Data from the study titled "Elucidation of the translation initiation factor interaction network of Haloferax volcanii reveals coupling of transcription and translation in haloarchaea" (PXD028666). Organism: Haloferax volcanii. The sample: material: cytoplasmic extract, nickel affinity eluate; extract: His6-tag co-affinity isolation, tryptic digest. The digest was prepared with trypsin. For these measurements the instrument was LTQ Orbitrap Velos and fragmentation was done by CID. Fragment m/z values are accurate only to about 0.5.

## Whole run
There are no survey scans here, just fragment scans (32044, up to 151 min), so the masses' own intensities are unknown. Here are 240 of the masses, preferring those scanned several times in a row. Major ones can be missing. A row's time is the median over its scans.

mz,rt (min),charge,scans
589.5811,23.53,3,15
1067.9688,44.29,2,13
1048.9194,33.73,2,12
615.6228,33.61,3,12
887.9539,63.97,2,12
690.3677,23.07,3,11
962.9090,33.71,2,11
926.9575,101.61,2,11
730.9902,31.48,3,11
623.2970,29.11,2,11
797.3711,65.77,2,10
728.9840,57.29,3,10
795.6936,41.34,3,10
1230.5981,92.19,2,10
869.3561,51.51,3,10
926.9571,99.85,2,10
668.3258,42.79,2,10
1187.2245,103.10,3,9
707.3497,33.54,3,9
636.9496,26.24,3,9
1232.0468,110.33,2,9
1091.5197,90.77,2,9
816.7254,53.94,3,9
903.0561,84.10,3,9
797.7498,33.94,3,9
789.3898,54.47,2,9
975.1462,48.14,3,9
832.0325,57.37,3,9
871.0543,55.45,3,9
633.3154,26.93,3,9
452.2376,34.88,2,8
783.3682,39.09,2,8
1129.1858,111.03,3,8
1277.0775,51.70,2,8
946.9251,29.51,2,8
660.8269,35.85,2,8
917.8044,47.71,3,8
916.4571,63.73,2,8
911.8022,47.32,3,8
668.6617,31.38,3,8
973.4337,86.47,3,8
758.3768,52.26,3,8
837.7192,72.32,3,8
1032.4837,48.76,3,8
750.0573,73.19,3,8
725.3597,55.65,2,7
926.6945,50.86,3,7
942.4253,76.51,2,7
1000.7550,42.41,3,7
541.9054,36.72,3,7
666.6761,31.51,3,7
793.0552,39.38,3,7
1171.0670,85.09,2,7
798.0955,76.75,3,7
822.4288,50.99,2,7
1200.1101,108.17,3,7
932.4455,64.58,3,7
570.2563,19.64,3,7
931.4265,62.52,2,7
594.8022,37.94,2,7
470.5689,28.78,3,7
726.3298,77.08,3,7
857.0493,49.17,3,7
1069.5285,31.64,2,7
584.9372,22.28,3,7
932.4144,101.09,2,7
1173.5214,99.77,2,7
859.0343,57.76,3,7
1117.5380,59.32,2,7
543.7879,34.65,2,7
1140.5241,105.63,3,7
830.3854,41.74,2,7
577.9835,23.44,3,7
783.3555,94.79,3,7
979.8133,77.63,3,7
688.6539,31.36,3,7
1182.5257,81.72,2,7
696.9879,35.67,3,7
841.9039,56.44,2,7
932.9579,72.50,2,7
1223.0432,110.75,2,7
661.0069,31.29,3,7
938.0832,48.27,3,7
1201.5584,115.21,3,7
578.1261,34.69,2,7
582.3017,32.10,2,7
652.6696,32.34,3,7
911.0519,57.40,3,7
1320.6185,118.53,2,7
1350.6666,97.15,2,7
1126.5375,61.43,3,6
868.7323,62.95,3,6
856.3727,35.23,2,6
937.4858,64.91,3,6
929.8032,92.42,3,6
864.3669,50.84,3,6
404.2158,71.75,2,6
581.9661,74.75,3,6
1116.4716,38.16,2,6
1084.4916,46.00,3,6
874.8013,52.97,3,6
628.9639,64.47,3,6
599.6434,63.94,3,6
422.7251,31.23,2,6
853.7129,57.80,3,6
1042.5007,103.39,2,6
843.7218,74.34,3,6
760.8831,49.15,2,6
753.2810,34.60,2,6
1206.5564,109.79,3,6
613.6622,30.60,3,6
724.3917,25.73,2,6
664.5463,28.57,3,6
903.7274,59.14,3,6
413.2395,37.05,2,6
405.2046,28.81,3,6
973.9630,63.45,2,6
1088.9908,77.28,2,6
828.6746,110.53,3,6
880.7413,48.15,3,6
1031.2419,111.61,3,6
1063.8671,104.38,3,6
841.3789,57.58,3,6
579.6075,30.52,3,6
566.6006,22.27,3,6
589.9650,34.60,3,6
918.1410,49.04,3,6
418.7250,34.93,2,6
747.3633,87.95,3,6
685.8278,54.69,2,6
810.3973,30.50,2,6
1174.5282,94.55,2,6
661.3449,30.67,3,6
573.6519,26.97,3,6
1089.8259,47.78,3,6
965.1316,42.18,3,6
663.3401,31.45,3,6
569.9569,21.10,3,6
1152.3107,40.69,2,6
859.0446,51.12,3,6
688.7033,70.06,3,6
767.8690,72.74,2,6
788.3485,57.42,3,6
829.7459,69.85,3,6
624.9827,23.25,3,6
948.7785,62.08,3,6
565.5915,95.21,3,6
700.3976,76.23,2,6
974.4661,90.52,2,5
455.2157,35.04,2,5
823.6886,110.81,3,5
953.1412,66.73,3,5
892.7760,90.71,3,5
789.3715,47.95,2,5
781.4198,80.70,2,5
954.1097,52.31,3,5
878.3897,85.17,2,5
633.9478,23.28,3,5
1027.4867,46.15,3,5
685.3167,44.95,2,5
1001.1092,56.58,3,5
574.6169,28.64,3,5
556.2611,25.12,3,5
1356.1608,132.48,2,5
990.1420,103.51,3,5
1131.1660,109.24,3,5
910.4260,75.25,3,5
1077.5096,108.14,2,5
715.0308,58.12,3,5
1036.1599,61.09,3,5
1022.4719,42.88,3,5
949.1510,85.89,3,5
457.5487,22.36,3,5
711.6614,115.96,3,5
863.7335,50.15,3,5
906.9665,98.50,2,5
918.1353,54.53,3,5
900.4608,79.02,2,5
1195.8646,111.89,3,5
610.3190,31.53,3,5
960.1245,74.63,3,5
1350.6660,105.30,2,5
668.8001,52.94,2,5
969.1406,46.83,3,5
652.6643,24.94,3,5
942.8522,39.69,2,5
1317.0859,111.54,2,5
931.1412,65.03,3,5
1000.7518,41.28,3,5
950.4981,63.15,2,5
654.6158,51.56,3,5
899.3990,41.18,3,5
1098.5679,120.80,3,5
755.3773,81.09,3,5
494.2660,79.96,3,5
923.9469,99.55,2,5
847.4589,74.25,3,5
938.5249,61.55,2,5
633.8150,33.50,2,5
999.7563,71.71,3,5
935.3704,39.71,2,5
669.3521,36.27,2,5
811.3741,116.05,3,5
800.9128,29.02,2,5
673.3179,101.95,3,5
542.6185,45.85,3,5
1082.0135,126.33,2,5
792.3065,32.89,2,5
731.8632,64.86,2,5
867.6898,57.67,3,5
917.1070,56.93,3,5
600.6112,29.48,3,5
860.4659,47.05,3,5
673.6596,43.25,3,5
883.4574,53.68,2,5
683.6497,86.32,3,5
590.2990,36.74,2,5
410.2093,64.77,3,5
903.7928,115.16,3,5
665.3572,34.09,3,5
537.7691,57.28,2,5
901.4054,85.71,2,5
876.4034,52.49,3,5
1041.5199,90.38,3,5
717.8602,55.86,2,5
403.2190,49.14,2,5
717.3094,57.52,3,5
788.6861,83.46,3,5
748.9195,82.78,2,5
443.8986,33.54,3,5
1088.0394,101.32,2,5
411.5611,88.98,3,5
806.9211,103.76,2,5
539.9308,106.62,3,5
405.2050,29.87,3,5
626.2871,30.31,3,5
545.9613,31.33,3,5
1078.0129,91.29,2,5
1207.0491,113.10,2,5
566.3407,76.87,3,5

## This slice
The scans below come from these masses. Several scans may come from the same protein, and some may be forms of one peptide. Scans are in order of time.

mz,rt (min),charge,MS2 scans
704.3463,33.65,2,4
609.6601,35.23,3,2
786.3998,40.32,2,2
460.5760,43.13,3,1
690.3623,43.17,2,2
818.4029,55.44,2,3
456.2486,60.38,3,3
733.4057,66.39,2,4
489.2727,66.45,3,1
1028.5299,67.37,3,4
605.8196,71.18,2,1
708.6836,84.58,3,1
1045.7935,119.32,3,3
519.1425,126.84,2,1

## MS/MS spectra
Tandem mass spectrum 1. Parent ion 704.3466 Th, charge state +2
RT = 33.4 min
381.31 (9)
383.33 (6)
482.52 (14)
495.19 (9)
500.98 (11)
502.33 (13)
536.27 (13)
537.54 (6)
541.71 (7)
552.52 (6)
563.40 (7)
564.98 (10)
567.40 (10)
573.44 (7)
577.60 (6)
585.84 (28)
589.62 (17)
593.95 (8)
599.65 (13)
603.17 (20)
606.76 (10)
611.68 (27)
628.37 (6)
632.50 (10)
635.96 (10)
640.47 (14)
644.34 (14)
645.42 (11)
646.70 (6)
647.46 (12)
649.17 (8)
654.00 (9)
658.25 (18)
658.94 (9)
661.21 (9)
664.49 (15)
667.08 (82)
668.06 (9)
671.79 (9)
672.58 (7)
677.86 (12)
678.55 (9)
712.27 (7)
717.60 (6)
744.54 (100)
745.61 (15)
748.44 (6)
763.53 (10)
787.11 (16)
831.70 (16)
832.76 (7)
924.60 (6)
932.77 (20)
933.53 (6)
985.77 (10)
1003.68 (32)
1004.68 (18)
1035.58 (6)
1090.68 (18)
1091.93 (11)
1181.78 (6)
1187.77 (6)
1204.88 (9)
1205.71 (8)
Putative peptide: PEVRYVSTASNQG
Reliability: secure
From: Large ribosomal subunit protein uL3 (rpl3, A0A6C0UVN8)
Explained peaks: 482.52 b4; 577.60 y6; 628.37 b5-NH3; 664.49 y7; 667.08 b12²⁺; 744.54 b6; 745.61 b6 iso1; 763.53 y8; 831.70 b7; 832.76 b7 iso1; 932.77 b8; 985.77 b9-H2O; 1003.68 b9; 1004.68 b9 iso1; 1090.68 b10; 1181.78 y11; 1187.77 b11-NH3; 1204.88 b11; 1205.71 b11 iso1

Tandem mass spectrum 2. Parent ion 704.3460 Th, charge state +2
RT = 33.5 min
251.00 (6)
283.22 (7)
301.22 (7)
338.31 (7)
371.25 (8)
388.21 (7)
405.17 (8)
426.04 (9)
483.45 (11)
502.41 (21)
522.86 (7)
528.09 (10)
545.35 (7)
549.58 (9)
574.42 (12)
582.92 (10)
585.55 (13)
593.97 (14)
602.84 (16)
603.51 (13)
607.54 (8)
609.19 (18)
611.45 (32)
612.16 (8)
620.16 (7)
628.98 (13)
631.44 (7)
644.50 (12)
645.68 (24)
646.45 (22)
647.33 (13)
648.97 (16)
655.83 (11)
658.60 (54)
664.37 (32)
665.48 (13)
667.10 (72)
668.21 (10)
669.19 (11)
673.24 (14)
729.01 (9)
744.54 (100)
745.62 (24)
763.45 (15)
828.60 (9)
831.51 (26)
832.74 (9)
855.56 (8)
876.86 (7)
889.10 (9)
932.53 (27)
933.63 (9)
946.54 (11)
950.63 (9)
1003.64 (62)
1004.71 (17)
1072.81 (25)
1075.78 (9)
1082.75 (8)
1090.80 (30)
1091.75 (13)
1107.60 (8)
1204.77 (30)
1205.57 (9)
The same precursor as scan 1 and at about the same time. Shared peaks include scan 1's b7, b8, b9, b10, b11, b12²⁺, y7 and y8.
Putative peptide: PEVRYVSTASNQG
Reliability: secure
From: Large ribosomal subunit protein uL3 (rpl3, A0A6C0UVN8)
Explained peaks: 301.22 y3-NH3; 388.21 y4-NH3; 405.17 y4; 502.41 b9²⁺; 664.37 y7; 665.48 y7 iso1; 667.10 b12²⁺; 744.54 b6; 745.62 b6 iso1; 763.45 y8; 831.51 b7; 932.53 b8; 933.63 b8 iso1; 1003.64 b9; 1004.71 b9 iso1; 1082.75 y10; 1090.80 b10; 1091.75 b10 iso1; 1204.77 b11; 1205.57 b11 iso1

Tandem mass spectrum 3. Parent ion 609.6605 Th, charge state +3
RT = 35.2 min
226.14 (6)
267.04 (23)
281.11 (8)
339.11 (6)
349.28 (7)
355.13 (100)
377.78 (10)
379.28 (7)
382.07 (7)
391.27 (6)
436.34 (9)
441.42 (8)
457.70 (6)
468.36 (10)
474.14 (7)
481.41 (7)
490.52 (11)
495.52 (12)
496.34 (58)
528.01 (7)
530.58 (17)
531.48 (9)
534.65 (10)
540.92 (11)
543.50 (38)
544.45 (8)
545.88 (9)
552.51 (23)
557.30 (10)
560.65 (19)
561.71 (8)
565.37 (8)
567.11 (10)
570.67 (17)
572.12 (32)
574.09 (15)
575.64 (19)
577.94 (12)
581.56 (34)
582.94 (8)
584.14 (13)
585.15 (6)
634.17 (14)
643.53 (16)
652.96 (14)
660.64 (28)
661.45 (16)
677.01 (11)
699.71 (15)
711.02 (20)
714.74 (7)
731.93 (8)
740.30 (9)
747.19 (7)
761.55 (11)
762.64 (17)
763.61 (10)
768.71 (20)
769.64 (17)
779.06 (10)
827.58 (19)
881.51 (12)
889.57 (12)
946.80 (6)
Putative peptide: VRSTVPQLGQTGYHQR
Reliability: probable
From: Large ribosomal subunit protein uL3 (rpl3, A0A6C0UVN8)
Explained peaks: 441.42 b8²⁺; 474.14 y8²⁺; 530.58 y9²⁺; 543.50 b5; 544.45 b5 iso1; 575.64 b11-H2O²⁺; 660.64 y5; 661.45 y5 iso1; 761.55 y6; 768.71 b7; 881.51 b8; 889.57 y7; 946.80 y8

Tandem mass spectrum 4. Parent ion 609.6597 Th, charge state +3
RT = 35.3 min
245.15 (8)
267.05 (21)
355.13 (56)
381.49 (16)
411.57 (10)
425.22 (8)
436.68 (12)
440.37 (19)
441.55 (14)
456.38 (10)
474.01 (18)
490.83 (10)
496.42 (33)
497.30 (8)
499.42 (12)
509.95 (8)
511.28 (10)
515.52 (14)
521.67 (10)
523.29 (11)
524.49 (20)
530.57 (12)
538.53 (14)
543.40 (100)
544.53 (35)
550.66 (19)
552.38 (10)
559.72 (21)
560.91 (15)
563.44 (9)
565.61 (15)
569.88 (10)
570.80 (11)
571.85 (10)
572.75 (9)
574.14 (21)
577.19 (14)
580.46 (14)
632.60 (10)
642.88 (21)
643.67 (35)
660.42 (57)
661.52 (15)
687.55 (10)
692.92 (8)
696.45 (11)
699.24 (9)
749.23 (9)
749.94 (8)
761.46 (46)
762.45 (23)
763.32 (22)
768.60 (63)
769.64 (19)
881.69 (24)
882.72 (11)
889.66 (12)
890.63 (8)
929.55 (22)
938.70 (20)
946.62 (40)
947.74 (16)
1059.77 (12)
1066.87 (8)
The same precursor as scan 3 and at about the same time. Shared peaks include that scan's b7, b8, y5, y6, y7, y8, y8²⁺ and y9²⁺.
Putative peptide: VRSTVPQLGQTGYHQR
Reliability: secure
From: Large ribosomal subunit protein uL3 (rpl3, A0A6C0UVN8)
Explained peaks: 381.49 y6²⁺; 440.37 y3; 474.01 y8²⁺; 530.57 y9²⁺; 543.40 b5; 544.53 b5 iso1; 642.88 y11²⁺; 660.42 y5; 661.52 y5 iso1; 761.46 y6; 762.45 y6 iso1; 768.60 b7; 769.64 b7 iso1; 881.69 b8; 882.72 b8 iso1; 889.66 y7; 890.63 y7 iso1; 929.55 y8-NH3; 938.70 b9; 946.62 y8; 947.74 y8 iso1; 1059.77 y9

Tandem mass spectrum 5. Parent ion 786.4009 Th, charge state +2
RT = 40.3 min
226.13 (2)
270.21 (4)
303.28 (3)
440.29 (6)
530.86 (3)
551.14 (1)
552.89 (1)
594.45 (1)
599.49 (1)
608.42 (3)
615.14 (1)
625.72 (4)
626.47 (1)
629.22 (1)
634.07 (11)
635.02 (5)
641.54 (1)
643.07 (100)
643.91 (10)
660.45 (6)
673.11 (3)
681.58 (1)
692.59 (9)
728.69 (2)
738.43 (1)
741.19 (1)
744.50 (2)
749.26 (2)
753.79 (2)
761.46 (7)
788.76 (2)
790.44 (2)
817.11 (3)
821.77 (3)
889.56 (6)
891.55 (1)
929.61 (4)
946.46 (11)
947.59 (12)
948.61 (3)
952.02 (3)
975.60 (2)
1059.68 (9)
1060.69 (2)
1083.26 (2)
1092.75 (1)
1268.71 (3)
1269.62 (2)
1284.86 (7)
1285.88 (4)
Against scan 4, this peptide measures about 255.17 Da lighter. Shared peaks include scan 4's y3, y5, y6, y7, y8, y9 and y11²⁺. Shifted by that mass: that scan's b8 to 626.47 (b6 here).
Putative peptide: STVPQLGQTGYHQR
Reliability: secure
From: Large ribosomal subunit protein uL3 (rpl3, A0A6C0UVN8)
Explained peaks: 270.21 b3-H2O; 303.28 y2; 440.29 y3; 608.42 b6-H2O; 626.47 b6; 634.07 y11-H2O²⁺; 643.07 y11²⁺; 660.45 y5; 692.59 y12²⁺; 761.46 y6; 889.56 y7; 929.61 y8-NH3; 946.46 y8; 1059.68 y9; 1060.69 y9 iso1; 1284.86 y11; 1285.88 y11 iso1

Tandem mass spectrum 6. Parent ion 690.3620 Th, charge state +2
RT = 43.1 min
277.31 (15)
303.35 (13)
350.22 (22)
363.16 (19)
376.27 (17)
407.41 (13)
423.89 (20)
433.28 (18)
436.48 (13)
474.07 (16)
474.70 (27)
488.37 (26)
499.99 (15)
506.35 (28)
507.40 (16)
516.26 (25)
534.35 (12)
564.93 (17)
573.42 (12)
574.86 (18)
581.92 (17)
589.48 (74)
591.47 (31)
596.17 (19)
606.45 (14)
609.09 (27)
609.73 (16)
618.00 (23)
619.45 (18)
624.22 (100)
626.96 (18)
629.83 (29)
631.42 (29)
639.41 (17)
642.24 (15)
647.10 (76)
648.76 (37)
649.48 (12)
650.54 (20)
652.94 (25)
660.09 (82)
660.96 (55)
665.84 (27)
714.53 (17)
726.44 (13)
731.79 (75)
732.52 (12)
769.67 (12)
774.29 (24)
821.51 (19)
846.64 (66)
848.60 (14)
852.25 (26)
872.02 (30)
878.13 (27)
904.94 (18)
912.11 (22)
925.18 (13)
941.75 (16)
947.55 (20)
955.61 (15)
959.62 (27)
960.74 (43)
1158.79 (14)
Putative peptide: AGEYLDAAGVTKGK
Reliability: secure
From: Large ribosomal subunit protein uL3 (rpl3, A0A6C0UVN8)
Explained peaks: 423.89 y9²⁺; 433.28 y4; 506.35 a5; 516.26 b5-H2O; 534.35 b5; 589.48 y6; 631.42 b6-H2O; 649.48 b6; 714.53 y8-NH3; 731.79 y8; 846.64 y9; 848.60 b9; 947.55 b10; 959.62 y10

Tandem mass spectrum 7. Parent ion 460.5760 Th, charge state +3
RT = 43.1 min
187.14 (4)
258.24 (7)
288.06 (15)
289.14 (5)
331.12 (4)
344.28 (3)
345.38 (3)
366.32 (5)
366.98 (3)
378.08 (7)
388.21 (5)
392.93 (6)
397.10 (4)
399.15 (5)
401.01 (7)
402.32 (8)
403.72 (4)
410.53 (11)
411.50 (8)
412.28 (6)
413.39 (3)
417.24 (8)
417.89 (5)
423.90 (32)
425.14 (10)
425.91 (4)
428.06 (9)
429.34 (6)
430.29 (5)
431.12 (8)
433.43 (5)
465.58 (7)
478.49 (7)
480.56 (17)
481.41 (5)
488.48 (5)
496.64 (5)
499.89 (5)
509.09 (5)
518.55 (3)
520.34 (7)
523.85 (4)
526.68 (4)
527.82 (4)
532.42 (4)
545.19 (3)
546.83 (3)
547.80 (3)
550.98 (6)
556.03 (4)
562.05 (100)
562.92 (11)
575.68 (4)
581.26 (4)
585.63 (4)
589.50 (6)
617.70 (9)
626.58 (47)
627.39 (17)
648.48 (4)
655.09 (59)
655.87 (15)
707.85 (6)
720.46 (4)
Putative peptide: AGEYLDAAGVTKGK
Reliability: secure
From: Large ribosomal subunit protein uL3 (rpl3, A0A6C0UVN8)
Explained peaks: 258.24 b3; 423.90 y9²⁺; 431.12 y13-H2O³⁺; 480.56 y10²⁺; 532.42 y5; 562.05 y11²⁺; 617.70 b13²⁺ or y12-H2O²⁺; 626.58 y12²⁺; 655.09 y13²⁺; 720.46 b7

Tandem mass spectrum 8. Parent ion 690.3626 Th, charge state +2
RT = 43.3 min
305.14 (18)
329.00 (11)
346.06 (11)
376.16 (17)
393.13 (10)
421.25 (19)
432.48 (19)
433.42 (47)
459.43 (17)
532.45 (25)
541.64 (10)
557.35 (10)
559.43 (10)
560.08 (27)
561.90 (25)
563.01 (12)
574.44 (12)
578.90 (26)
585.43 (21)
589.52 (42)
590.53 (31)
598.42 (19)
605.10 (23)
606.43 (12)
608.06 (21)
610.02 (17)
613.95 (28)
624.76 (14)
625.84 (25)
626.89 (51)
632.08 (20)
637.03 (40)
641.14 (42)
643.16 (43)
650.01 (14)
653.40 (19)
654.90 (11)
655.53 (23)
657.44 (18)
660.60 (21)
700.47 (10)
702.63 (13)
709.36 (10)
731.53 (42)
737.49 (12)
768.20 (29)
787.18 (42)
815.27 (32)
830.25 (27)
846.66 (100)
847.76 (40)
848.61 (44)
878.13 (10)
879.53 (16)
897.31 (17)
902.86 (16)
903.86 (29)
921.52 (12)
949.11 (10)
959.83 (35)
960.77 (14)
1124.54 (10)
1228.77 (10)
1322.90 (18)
The same precursor as scan 6 and at about the same time. Recurring here: scan 6's b9, y4, y6, y8, y9 and y10.
Putative peptide: AGEYLDAAGVTKGK
Reliability: secure
From: Large ribosomal subunit protein uL3 (rpl3, A0A6C0UVN8)
Explained peaks: 421.25 b4; 433.42 y4; 532.45 y5; 561.90 y11²⁺; 589.52 y6; 660.60 y7; 731.53 y8; 846.66 y9; 847.76 y9 iso1; 848.61 b9; 959.83 y10; 960.77 y10 iso1

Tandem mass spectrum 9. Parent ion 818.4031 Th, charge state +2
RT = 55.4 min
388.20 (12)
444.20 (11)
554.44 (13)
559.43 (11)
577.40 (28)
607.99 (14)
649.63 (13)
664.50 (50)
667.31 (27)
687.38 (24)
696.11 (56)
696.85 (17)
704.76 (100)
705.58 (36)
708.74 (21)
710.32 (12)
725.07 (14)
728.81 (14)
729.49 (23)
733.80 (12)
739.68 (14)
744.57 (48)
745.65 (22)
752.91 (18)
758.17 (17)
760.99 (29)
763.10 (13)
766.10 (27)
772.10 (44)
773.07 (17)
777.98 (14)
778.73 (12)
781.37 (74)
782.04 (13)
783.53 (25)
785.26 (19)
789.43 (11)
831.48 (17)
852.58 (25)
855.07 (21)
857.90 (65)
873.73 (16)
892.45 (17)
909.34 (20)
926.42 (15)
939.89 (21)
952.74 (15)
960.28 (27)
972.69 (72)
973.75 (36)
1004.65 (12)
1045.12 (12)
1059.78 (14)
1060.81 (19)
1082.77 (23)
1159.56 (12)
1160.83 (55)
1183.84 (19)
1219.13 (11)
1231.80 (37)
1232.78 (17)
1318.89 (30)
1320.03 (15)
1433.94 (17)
Relative to scan 1, the neutral mass is about 228.11 Da heavier. The peaks in common include that scan's y6 and y7. Shifted by that mass: that scan's b6 to 972.69 (b8 here), b7 to 1059.78 (b9 here), b8 to 1160.83 (b10 here), b9 to 1231.80 (b11 here), b10 to 1318.89 (b12 here).
Putative peptide: LDPEVRYVSTASNQG
Reliability: secure
From: Large ribosomal subunit protein uL3 (rpl3, A0A6C0UVN8)
Explained peaks: 554.44 b5; 559.43 y6-H2O; 577.40 y6; 664.50 y7; 704.76 y13²⁺; 873.73 b7; 972.69 b8; 973.75 b8 iso1; 1059.78 b9; 1082.77 y10; 1160.83 b10; 1231.80 b11; 1232.78 b11 iso1; 1318.89 b12; 1320.03 b12 iso1

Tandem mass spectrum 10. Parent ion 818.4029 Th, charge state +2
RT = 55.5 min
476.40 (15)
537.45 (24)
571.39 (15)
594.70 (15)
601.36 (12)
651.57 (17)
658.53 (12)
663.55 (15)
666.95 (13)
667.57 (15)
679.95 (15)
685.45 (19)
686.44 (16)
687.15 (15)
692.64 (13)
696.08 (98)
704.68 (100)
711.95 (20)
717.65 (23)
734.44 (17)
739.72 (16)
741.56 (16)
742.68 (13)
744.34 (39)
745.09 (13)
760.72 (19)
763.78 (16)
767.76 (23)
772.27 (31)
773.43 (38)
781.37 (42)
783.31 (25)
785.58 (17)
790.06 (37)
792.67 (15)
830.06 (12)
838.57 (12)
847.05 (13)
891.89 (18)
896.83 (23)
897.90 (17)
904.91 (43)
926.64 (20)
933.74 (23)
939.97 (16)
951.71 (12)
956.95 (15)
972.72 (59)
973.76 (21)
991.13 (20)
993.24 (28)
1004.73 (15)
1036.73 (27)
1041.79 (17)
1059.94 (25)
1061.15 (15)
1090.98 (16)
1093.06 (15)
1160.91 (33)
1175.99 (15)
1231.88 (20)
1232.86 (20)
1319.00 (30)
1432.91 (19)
The same precursor as scan 9 and at about the same time. The peaks in common include scan 9's b8, b9, b10, b11, b12 and y13²⁺.
Putative peptide: LDPEVRYVSTASNQG
Reliability: secure
From: Large ribosomal subunit protein uL3 (rpl3, A0A6C0UVN8)
Explained peaks: 476.40 y5; 692.64 b6-H2O; 704.68 y13²⁺; 763.78 y8; 781.37 b14²⁺; 926.64 y9; 972.72 b8; 973.76 b8 iso1; 1041.79 b9-H2O; 1059.94 b9; 1160.91 b10; 1231.88 b11; 1232.86 b11 iso1; 1319.00 b12; 1432.91 b13

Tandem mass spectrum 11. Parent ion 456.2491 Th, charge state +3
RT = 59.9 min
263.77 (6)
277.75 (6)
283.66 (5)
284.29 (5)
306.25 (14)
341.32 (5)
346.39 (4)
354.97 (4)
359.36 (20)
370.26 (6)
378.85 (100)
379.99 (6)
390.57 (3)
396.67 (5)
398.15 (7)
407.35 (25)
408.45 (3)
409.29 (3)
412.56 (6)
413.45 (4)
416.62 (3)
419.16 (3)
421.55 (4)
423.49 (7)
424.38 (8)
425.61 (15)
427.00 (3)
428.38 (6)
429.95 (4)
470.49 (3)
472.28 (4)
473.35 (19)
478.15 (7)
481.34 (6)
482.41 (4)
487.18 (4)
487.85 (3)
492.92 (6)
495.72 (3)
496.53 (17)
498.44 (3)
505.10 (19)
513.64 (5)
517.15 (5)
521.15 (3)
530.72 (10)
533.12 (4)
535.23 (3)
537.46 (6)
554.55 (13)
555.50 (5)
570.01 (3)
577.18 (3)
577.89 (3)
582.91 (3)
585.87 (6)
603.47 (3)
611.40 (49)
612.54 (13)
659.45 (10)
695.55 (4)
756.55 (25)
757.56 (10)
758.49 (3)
Putative peptide: RIGNLGPWNPSR
Reliability: secure
From: Large ribosomal subunit protein uL3 (rpl3, A0A6C0UVN8)
Explained peaks: 306.25 b6²⁺; 341.32 y3-H2O; 359.36 y3; 378.85 y6²⁺; 407.35 y7²⁺; 473.35 y4; 505.10 b9²⁺; 554.55 b5; 555.50 b5 iso1; 611.40 b6; 612.54 b6 iso1; 659.45 y5; 756.55 y6; 757.56 y6 iso1

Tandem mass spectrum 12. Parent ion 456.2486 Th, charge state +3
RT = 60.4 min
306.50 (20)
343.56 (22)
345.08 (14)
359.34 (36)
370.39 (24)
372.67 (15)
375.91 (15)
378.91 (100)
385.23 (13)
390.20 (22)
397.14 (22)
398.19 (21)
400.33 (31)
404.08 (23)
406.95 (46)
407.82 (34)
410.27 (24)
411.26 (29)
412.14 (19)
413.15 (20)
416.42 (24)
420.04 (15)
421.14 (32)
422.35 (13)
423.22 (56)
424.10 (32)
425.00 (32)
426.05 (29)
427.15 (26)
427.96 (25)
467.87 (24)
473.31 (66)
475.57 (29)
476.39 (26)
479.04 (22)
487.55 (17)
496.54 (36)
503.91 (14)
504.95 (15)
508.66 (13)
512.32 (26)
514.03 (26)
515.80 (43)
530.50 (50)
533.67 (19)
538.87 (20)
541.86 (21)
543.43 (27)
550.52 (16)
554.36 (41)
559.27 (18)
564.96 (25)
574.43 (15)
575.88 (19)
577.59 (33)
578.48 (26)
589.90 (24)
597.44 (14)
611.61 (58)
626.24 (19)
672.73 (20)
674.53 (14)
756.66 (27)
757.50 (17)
Same precursor as scan 11 and at about the same time. Shared peaks include that scan's b5, b6, b6²⁺, b9²⁺, y3, y4 and y6²⁺.
Putative peptide: RIGNLGPWNPSR
Reliability: favoured
From: Large ribosomal subunit protein uL3 (rpl3, A0A6C0UVN8), if the peptide is right
Explained peaks: 306.50 b6²⁺; 359.34 y3; 378.91 y6²⁺; 473.31 y4; 504.95 b9²⁺; 554.36 b5; 611.61 b6

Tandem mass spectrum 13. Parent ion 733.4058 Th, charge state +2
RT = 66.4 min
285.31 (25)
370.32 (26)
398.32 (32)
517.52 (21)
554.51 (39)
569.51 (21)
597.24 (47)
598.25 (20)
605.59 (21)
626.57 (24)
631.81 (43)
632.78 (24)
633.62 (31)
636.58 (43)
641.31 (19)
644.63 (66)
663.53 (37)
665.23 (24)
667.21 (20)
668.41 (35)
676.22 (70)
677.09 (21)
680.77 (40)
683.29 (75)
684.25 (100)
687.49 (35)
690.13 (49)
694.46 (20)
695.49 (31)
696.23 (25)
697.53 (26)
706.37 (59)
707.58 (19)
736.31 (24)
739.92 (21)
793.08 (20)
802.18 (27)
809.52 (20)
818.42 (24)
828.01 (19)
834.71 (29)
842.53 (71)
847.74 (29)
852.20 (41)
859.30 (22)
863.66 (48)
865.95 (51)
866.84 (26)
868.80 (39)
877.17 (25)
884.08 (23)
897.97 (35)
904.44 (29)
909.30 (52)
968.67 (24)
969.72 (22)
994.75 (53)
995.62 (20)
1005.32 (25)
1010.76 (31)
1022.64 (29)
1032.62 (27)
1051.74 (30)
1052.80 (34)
Putative peptide: IGNLGPWNPSRVR
Reliability: probable
From: Large ribosomal subunit protein uL3 (rpl3, A0A6C0UVN8)
Explained peaks: 285.31 b3; 370.32 a4; 398.32 b4; 517.52 y4

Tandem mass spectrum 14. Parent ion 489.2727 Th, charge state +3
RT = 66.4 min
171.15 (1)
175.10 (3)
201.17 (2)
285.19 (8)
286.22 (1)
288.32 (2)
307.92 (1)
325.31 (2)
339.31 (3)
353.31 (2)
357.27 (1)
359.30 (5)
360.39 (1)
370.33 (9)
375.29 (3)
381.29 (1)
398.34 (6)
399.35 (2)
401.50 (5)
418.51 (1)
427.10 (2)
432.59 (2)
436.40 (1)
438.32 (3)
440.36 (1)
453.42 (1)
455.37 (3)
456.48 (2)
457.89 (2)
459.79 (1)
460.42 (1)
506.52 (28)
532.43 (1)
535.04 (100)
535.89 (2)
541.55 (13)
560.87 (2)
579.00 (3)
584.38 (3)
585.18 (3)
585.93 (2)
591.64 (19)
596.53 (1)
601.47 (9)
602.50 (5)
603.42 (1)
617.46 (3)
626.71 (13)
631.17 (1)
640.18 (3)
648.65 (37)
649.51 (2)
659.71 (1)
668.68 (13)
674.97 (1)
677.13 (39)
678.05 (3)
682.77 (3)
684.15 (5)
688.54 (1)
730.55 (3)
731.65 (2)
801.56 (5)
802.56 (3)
Putative peptide: IGNLGPWNPSRVR
Reliability: secure
From: Large ribosomal subunit protein uL3 (rpl3, A0A6C0UVN8)
Explained peaks: 175.10 y1; 285.19 b3; 398.34 b4; 399.35 b4 iso1; 438.32 b5-NH3; 455.37 b5; 457.89 y7²⁺; 506.52 y8²⁺; 535.04 y9²⁺; 591.64 y10²⁺; 648.65 y11²⁺; 677.13 y12²⁺

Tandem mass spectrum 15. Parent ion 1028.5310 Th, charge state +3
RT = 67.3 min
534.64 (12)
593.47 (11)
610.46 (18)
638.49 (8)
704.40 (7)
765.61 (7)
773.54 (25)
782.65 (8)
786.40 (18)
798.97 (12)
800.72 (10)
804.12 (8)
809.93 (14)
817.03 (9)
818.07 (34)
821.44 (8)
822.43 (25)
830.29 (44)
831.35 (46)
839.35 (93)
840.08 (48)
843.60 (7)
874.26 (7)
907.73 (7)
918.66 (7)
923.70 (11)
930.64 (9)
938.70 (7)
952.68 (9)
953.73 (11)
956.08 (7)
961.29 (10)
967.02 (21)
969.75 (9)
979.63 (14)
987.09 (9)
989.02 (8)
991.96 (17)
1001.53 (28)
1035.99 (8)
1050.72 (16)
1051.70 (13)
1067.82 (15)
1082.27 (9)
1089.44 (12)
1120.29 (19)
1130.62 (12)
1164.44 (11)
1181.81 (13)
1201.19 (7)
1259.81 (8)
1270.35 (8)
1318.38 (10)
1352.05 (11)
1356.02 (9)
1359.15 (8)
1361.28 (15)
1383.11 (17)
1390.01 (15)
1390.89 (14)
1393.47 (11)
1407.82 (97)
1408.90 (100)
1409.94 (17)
Putative peptide: FRPAIRPNDQPRLDPEVRYVSTASNQG
Reliability: uncertain
From: Large ribosomal subunit protein uL3 (rpl3, A0A6C0UVN8), if the peptide is right
Explained peaks: 704.40 y13²⁺; 818.07 y15²⁺; 821.44 b7-NH3; 839.35 b14²⁺; 979.63 y26³⁺; 1001.53 b17²⁺; 1181.81 y11; 1407.82 y13; 1408.90 y13 iso1

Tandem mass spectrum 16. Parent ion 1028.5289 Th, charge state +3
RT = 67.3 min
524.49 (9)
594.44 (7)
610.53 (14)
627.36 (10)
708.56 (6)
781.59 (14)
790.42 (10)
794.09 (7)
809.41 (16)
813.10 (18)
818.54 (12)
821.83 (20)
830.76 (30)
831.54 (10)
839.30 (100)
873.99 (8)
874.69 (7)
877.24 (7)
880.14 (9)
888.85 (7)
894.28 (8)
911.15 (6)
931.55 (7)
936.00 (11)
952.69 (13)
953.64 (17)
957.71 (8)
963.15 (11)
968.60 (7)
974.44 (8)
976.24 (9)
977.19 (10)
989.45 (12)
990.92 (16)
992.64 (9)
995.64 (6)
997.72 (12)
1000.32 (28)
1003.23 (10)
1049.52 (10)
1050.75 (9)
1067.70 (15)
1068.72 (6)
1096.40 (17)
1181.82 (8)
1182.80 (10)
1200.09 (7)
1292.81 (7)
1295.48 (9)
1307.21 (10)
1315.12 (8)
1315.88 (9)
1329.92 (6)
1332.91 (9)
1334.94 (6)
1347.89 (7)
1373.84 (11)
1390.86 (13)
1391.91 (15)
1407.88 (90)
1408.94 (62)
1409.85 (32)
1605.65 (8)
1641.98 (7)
Putative peptide: FRPAIRPNDQPRLDPEVRYVSTASNQG
Reliability: uncertain
From: Large ribosomal subunit protein uL3 (rpl3, A0A6C0UVN8), if the peptide is right
Explained peaks: 781.59 b13²⁺; 818.54 y15²⁺; 839.30 b14²⁺; 894.28 b23³⁺; 952.69 b8; 992.64 b17-H2O²⁺; 1000.32 y18-H2O²⁺; 1067.70 b9; 1068.72 b9 iso1; 1181.82 y11; 1390.86 y25²⁺; 1407.88 y13; 1408.94 y13 iso1

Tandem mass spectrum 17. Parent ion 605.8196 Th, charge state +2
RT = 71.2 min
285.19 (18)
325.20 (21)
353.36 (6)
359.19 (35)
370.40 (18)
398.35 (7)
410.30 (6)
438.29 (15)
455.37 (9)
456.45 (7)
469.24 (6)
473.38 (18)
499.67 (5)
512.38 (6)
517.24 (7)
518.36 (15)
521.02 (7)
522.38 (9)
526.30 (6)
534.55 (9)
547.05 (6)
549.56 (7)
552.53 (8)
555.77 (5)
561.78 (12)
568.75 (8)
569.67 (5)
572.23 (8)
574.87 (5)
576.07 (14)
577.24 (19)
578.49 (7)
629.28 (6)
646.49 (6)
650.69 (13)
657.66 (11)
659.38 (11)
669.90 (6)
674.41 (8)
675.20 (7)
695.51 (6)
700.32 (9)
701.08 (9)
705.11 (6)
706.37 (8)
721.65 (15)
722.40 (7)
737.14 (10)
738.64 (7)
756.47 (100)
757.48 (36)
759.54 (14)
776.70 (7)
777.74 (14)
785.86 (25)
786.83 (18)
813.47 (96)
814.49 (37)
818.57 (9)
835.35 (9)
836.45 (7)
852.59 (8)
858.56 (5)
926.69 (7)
Compared with scan 11, the neutral mass is about 156.10 Da lighter. The peaks in common include that scan's y3, y4, y5 and y6. Shifted by that mass: that scan's b5 to 398.35 (b4 here).
Putative peptide: IGNLGPWNPSR
Reliability: secure
From: Large ribosomal subunit protein uL3 (rpl3, A0A6C0UVN8)
Explained peaks: 285.19 b3; 359.19 y3; 398.35 b4; 438.29 b5-NH3; 473.38 y4; 659.38 y5; 756.47 y6; 757.48 y6 iso1; 813.47 y7; 814.49 y7 iso1; 852.59 b8

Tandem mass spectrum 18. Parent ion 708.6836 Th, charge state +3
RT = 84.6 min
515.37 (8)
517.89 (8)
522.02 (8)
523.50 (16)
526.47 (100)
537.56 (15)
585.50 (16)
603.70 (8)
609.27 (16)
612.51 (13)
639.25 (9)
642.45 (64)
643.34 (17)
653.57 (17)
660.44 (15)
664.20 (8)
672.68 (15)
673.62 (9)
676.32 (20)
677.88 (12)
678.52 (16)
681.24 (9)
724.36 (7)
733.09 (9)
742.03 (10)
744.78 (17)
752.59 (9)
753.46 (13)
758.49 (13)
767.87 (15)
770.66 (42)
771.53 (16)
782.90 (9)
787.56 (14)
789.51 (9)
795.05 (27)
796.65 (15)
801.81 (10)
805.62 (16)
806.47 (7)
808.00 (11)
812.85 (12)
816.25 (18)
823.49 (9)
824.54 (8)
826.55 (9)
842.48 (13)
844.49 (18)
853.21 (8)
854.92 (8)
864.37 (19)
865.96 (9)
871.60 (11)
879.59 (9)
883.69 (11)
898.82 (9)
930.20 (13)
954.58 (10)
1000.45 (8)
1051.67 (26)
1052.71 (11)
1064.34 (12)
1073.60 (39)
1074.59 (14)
Putative peptide: IKSWPSDDGSPALQGFAGYK
Reliability: secure
From: Large ribosomal subunit protein uL3 (rpl3, A0A6C0UVN8)
Explained peaks: 515.37 b4; 526.47 y10²⁺; 537.56 b10²⁺; 585.50 y5; 612.51 b5 or b12-H2O²⁺; 642.45 y6; 643.34 y6 iso1; 677.88 b13²⁺; 742.03 b14²⁺; 753.46 y7-NH3; 770.66 b15²⁺; 805.62 y16²⁺; 879.59 b17²⁺; 883.69 y8; 954.58 y9; 1051.67 y10; 1052.71 y10 iso1; 1073.60 b10; 1074.59 b10 iso1

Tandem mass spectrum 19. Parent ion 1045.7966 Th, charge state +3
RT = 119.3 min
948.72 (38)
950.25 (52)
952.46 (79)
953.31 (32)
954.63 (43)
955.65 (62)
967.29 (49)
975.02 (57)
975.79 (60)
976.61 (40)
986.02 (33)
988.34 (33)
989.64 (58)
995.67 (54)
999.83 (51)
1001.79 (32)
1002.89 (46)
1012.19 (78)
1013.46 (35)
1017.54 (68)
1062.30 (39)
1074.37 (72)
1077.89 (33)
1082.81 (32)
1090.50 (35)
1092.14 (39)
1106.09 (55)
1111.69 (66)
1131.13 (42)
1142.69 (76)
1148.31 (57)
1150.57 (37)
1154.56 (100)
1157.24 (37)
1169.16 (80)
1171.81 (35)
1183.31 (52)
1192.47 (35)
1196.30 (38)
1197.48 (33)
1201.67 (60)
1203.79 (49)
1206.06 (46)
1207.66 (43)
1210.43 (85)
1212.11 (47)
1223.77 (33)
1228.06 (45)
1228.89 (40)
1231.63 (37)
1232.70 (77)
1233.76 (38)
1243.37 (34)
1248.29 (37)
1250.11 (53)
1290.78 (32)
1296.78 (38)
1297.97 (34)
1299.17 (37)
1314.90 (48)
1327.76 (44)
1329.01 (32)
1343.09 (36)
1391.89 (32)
Putative peptide: not identified

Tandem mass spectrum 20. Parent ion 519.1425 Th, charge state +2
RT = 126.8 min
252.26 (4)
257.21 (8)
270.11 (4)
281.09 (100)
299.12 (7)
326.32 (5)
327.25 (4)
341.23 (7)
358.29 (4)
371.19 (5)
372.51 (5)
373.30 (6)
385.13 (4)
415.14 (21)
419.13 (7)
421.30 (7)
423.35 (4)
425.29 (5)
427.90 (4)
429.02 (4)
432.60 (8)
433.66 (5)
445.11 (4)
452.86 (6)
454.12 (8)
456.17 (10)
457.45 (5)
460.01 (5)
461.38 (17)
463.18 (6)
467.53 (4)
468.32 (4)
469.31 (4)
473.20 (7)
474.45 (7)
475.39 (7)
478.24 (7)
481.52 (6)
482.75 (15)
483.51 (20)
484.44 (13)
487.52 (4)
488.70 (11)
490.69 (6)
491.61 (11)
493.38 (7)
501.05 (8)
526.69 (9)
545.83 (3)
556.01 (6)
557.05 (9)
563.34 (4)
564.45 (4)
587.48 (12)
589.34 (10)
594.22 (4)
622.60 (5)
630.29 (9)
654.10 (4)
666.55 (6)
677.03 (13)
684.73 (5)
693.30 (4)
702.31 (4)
Putative peptide: no peptide assigned

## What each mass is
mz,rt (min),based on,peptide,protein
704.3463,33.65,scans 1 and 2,PEVRYVSTASNQG,rpl3
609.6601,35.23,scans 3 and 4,VRSTVPQLGQTGYHQR,rpl3
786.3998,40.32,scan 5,STVPQLGQTGYHQR,rpl3
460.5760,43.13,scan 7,AGEYLDAAGVTKGK,rpl3
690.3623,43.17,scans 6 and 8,AGEYLDAAGVTKGK,rpl3
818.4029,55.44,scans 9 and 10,LDPEVRYVSTASNQG,rpl3
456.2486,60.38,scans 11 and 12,RIGNLGPWNPSR,rpl3
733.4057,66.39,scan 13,IGNLGPWNPSRVR,rpl3
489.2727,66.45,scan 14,IGNLGPWNPSRVR,rpl3
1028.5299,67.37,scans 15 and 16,FRPAIRPNDQPRLDPEVRYVSTASNQG (uncertain),"rpl3, if the peptide is right"
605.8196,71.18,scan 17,IGNLGPWNPSR,rpl3
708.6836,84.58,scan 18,IKSWPSDDGSPALQGFAGYK,rpl3
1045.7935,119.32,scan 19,no label,-
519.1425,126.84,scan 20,no label,-

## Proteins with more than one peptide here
- Scans 1, 2, 3, 4, 5, 6, 7, 8, 9, 10, 11, 13, 14, 17 and 18: 9 peptides of Large ribosomal subunit protein uL3 (rpl3, A0A6C0UVN8). These scans cover residues 27-46, 197-210, 236-263 and 324-338 of its 338 residues. Scans 12, 15 and 16 may belong here too.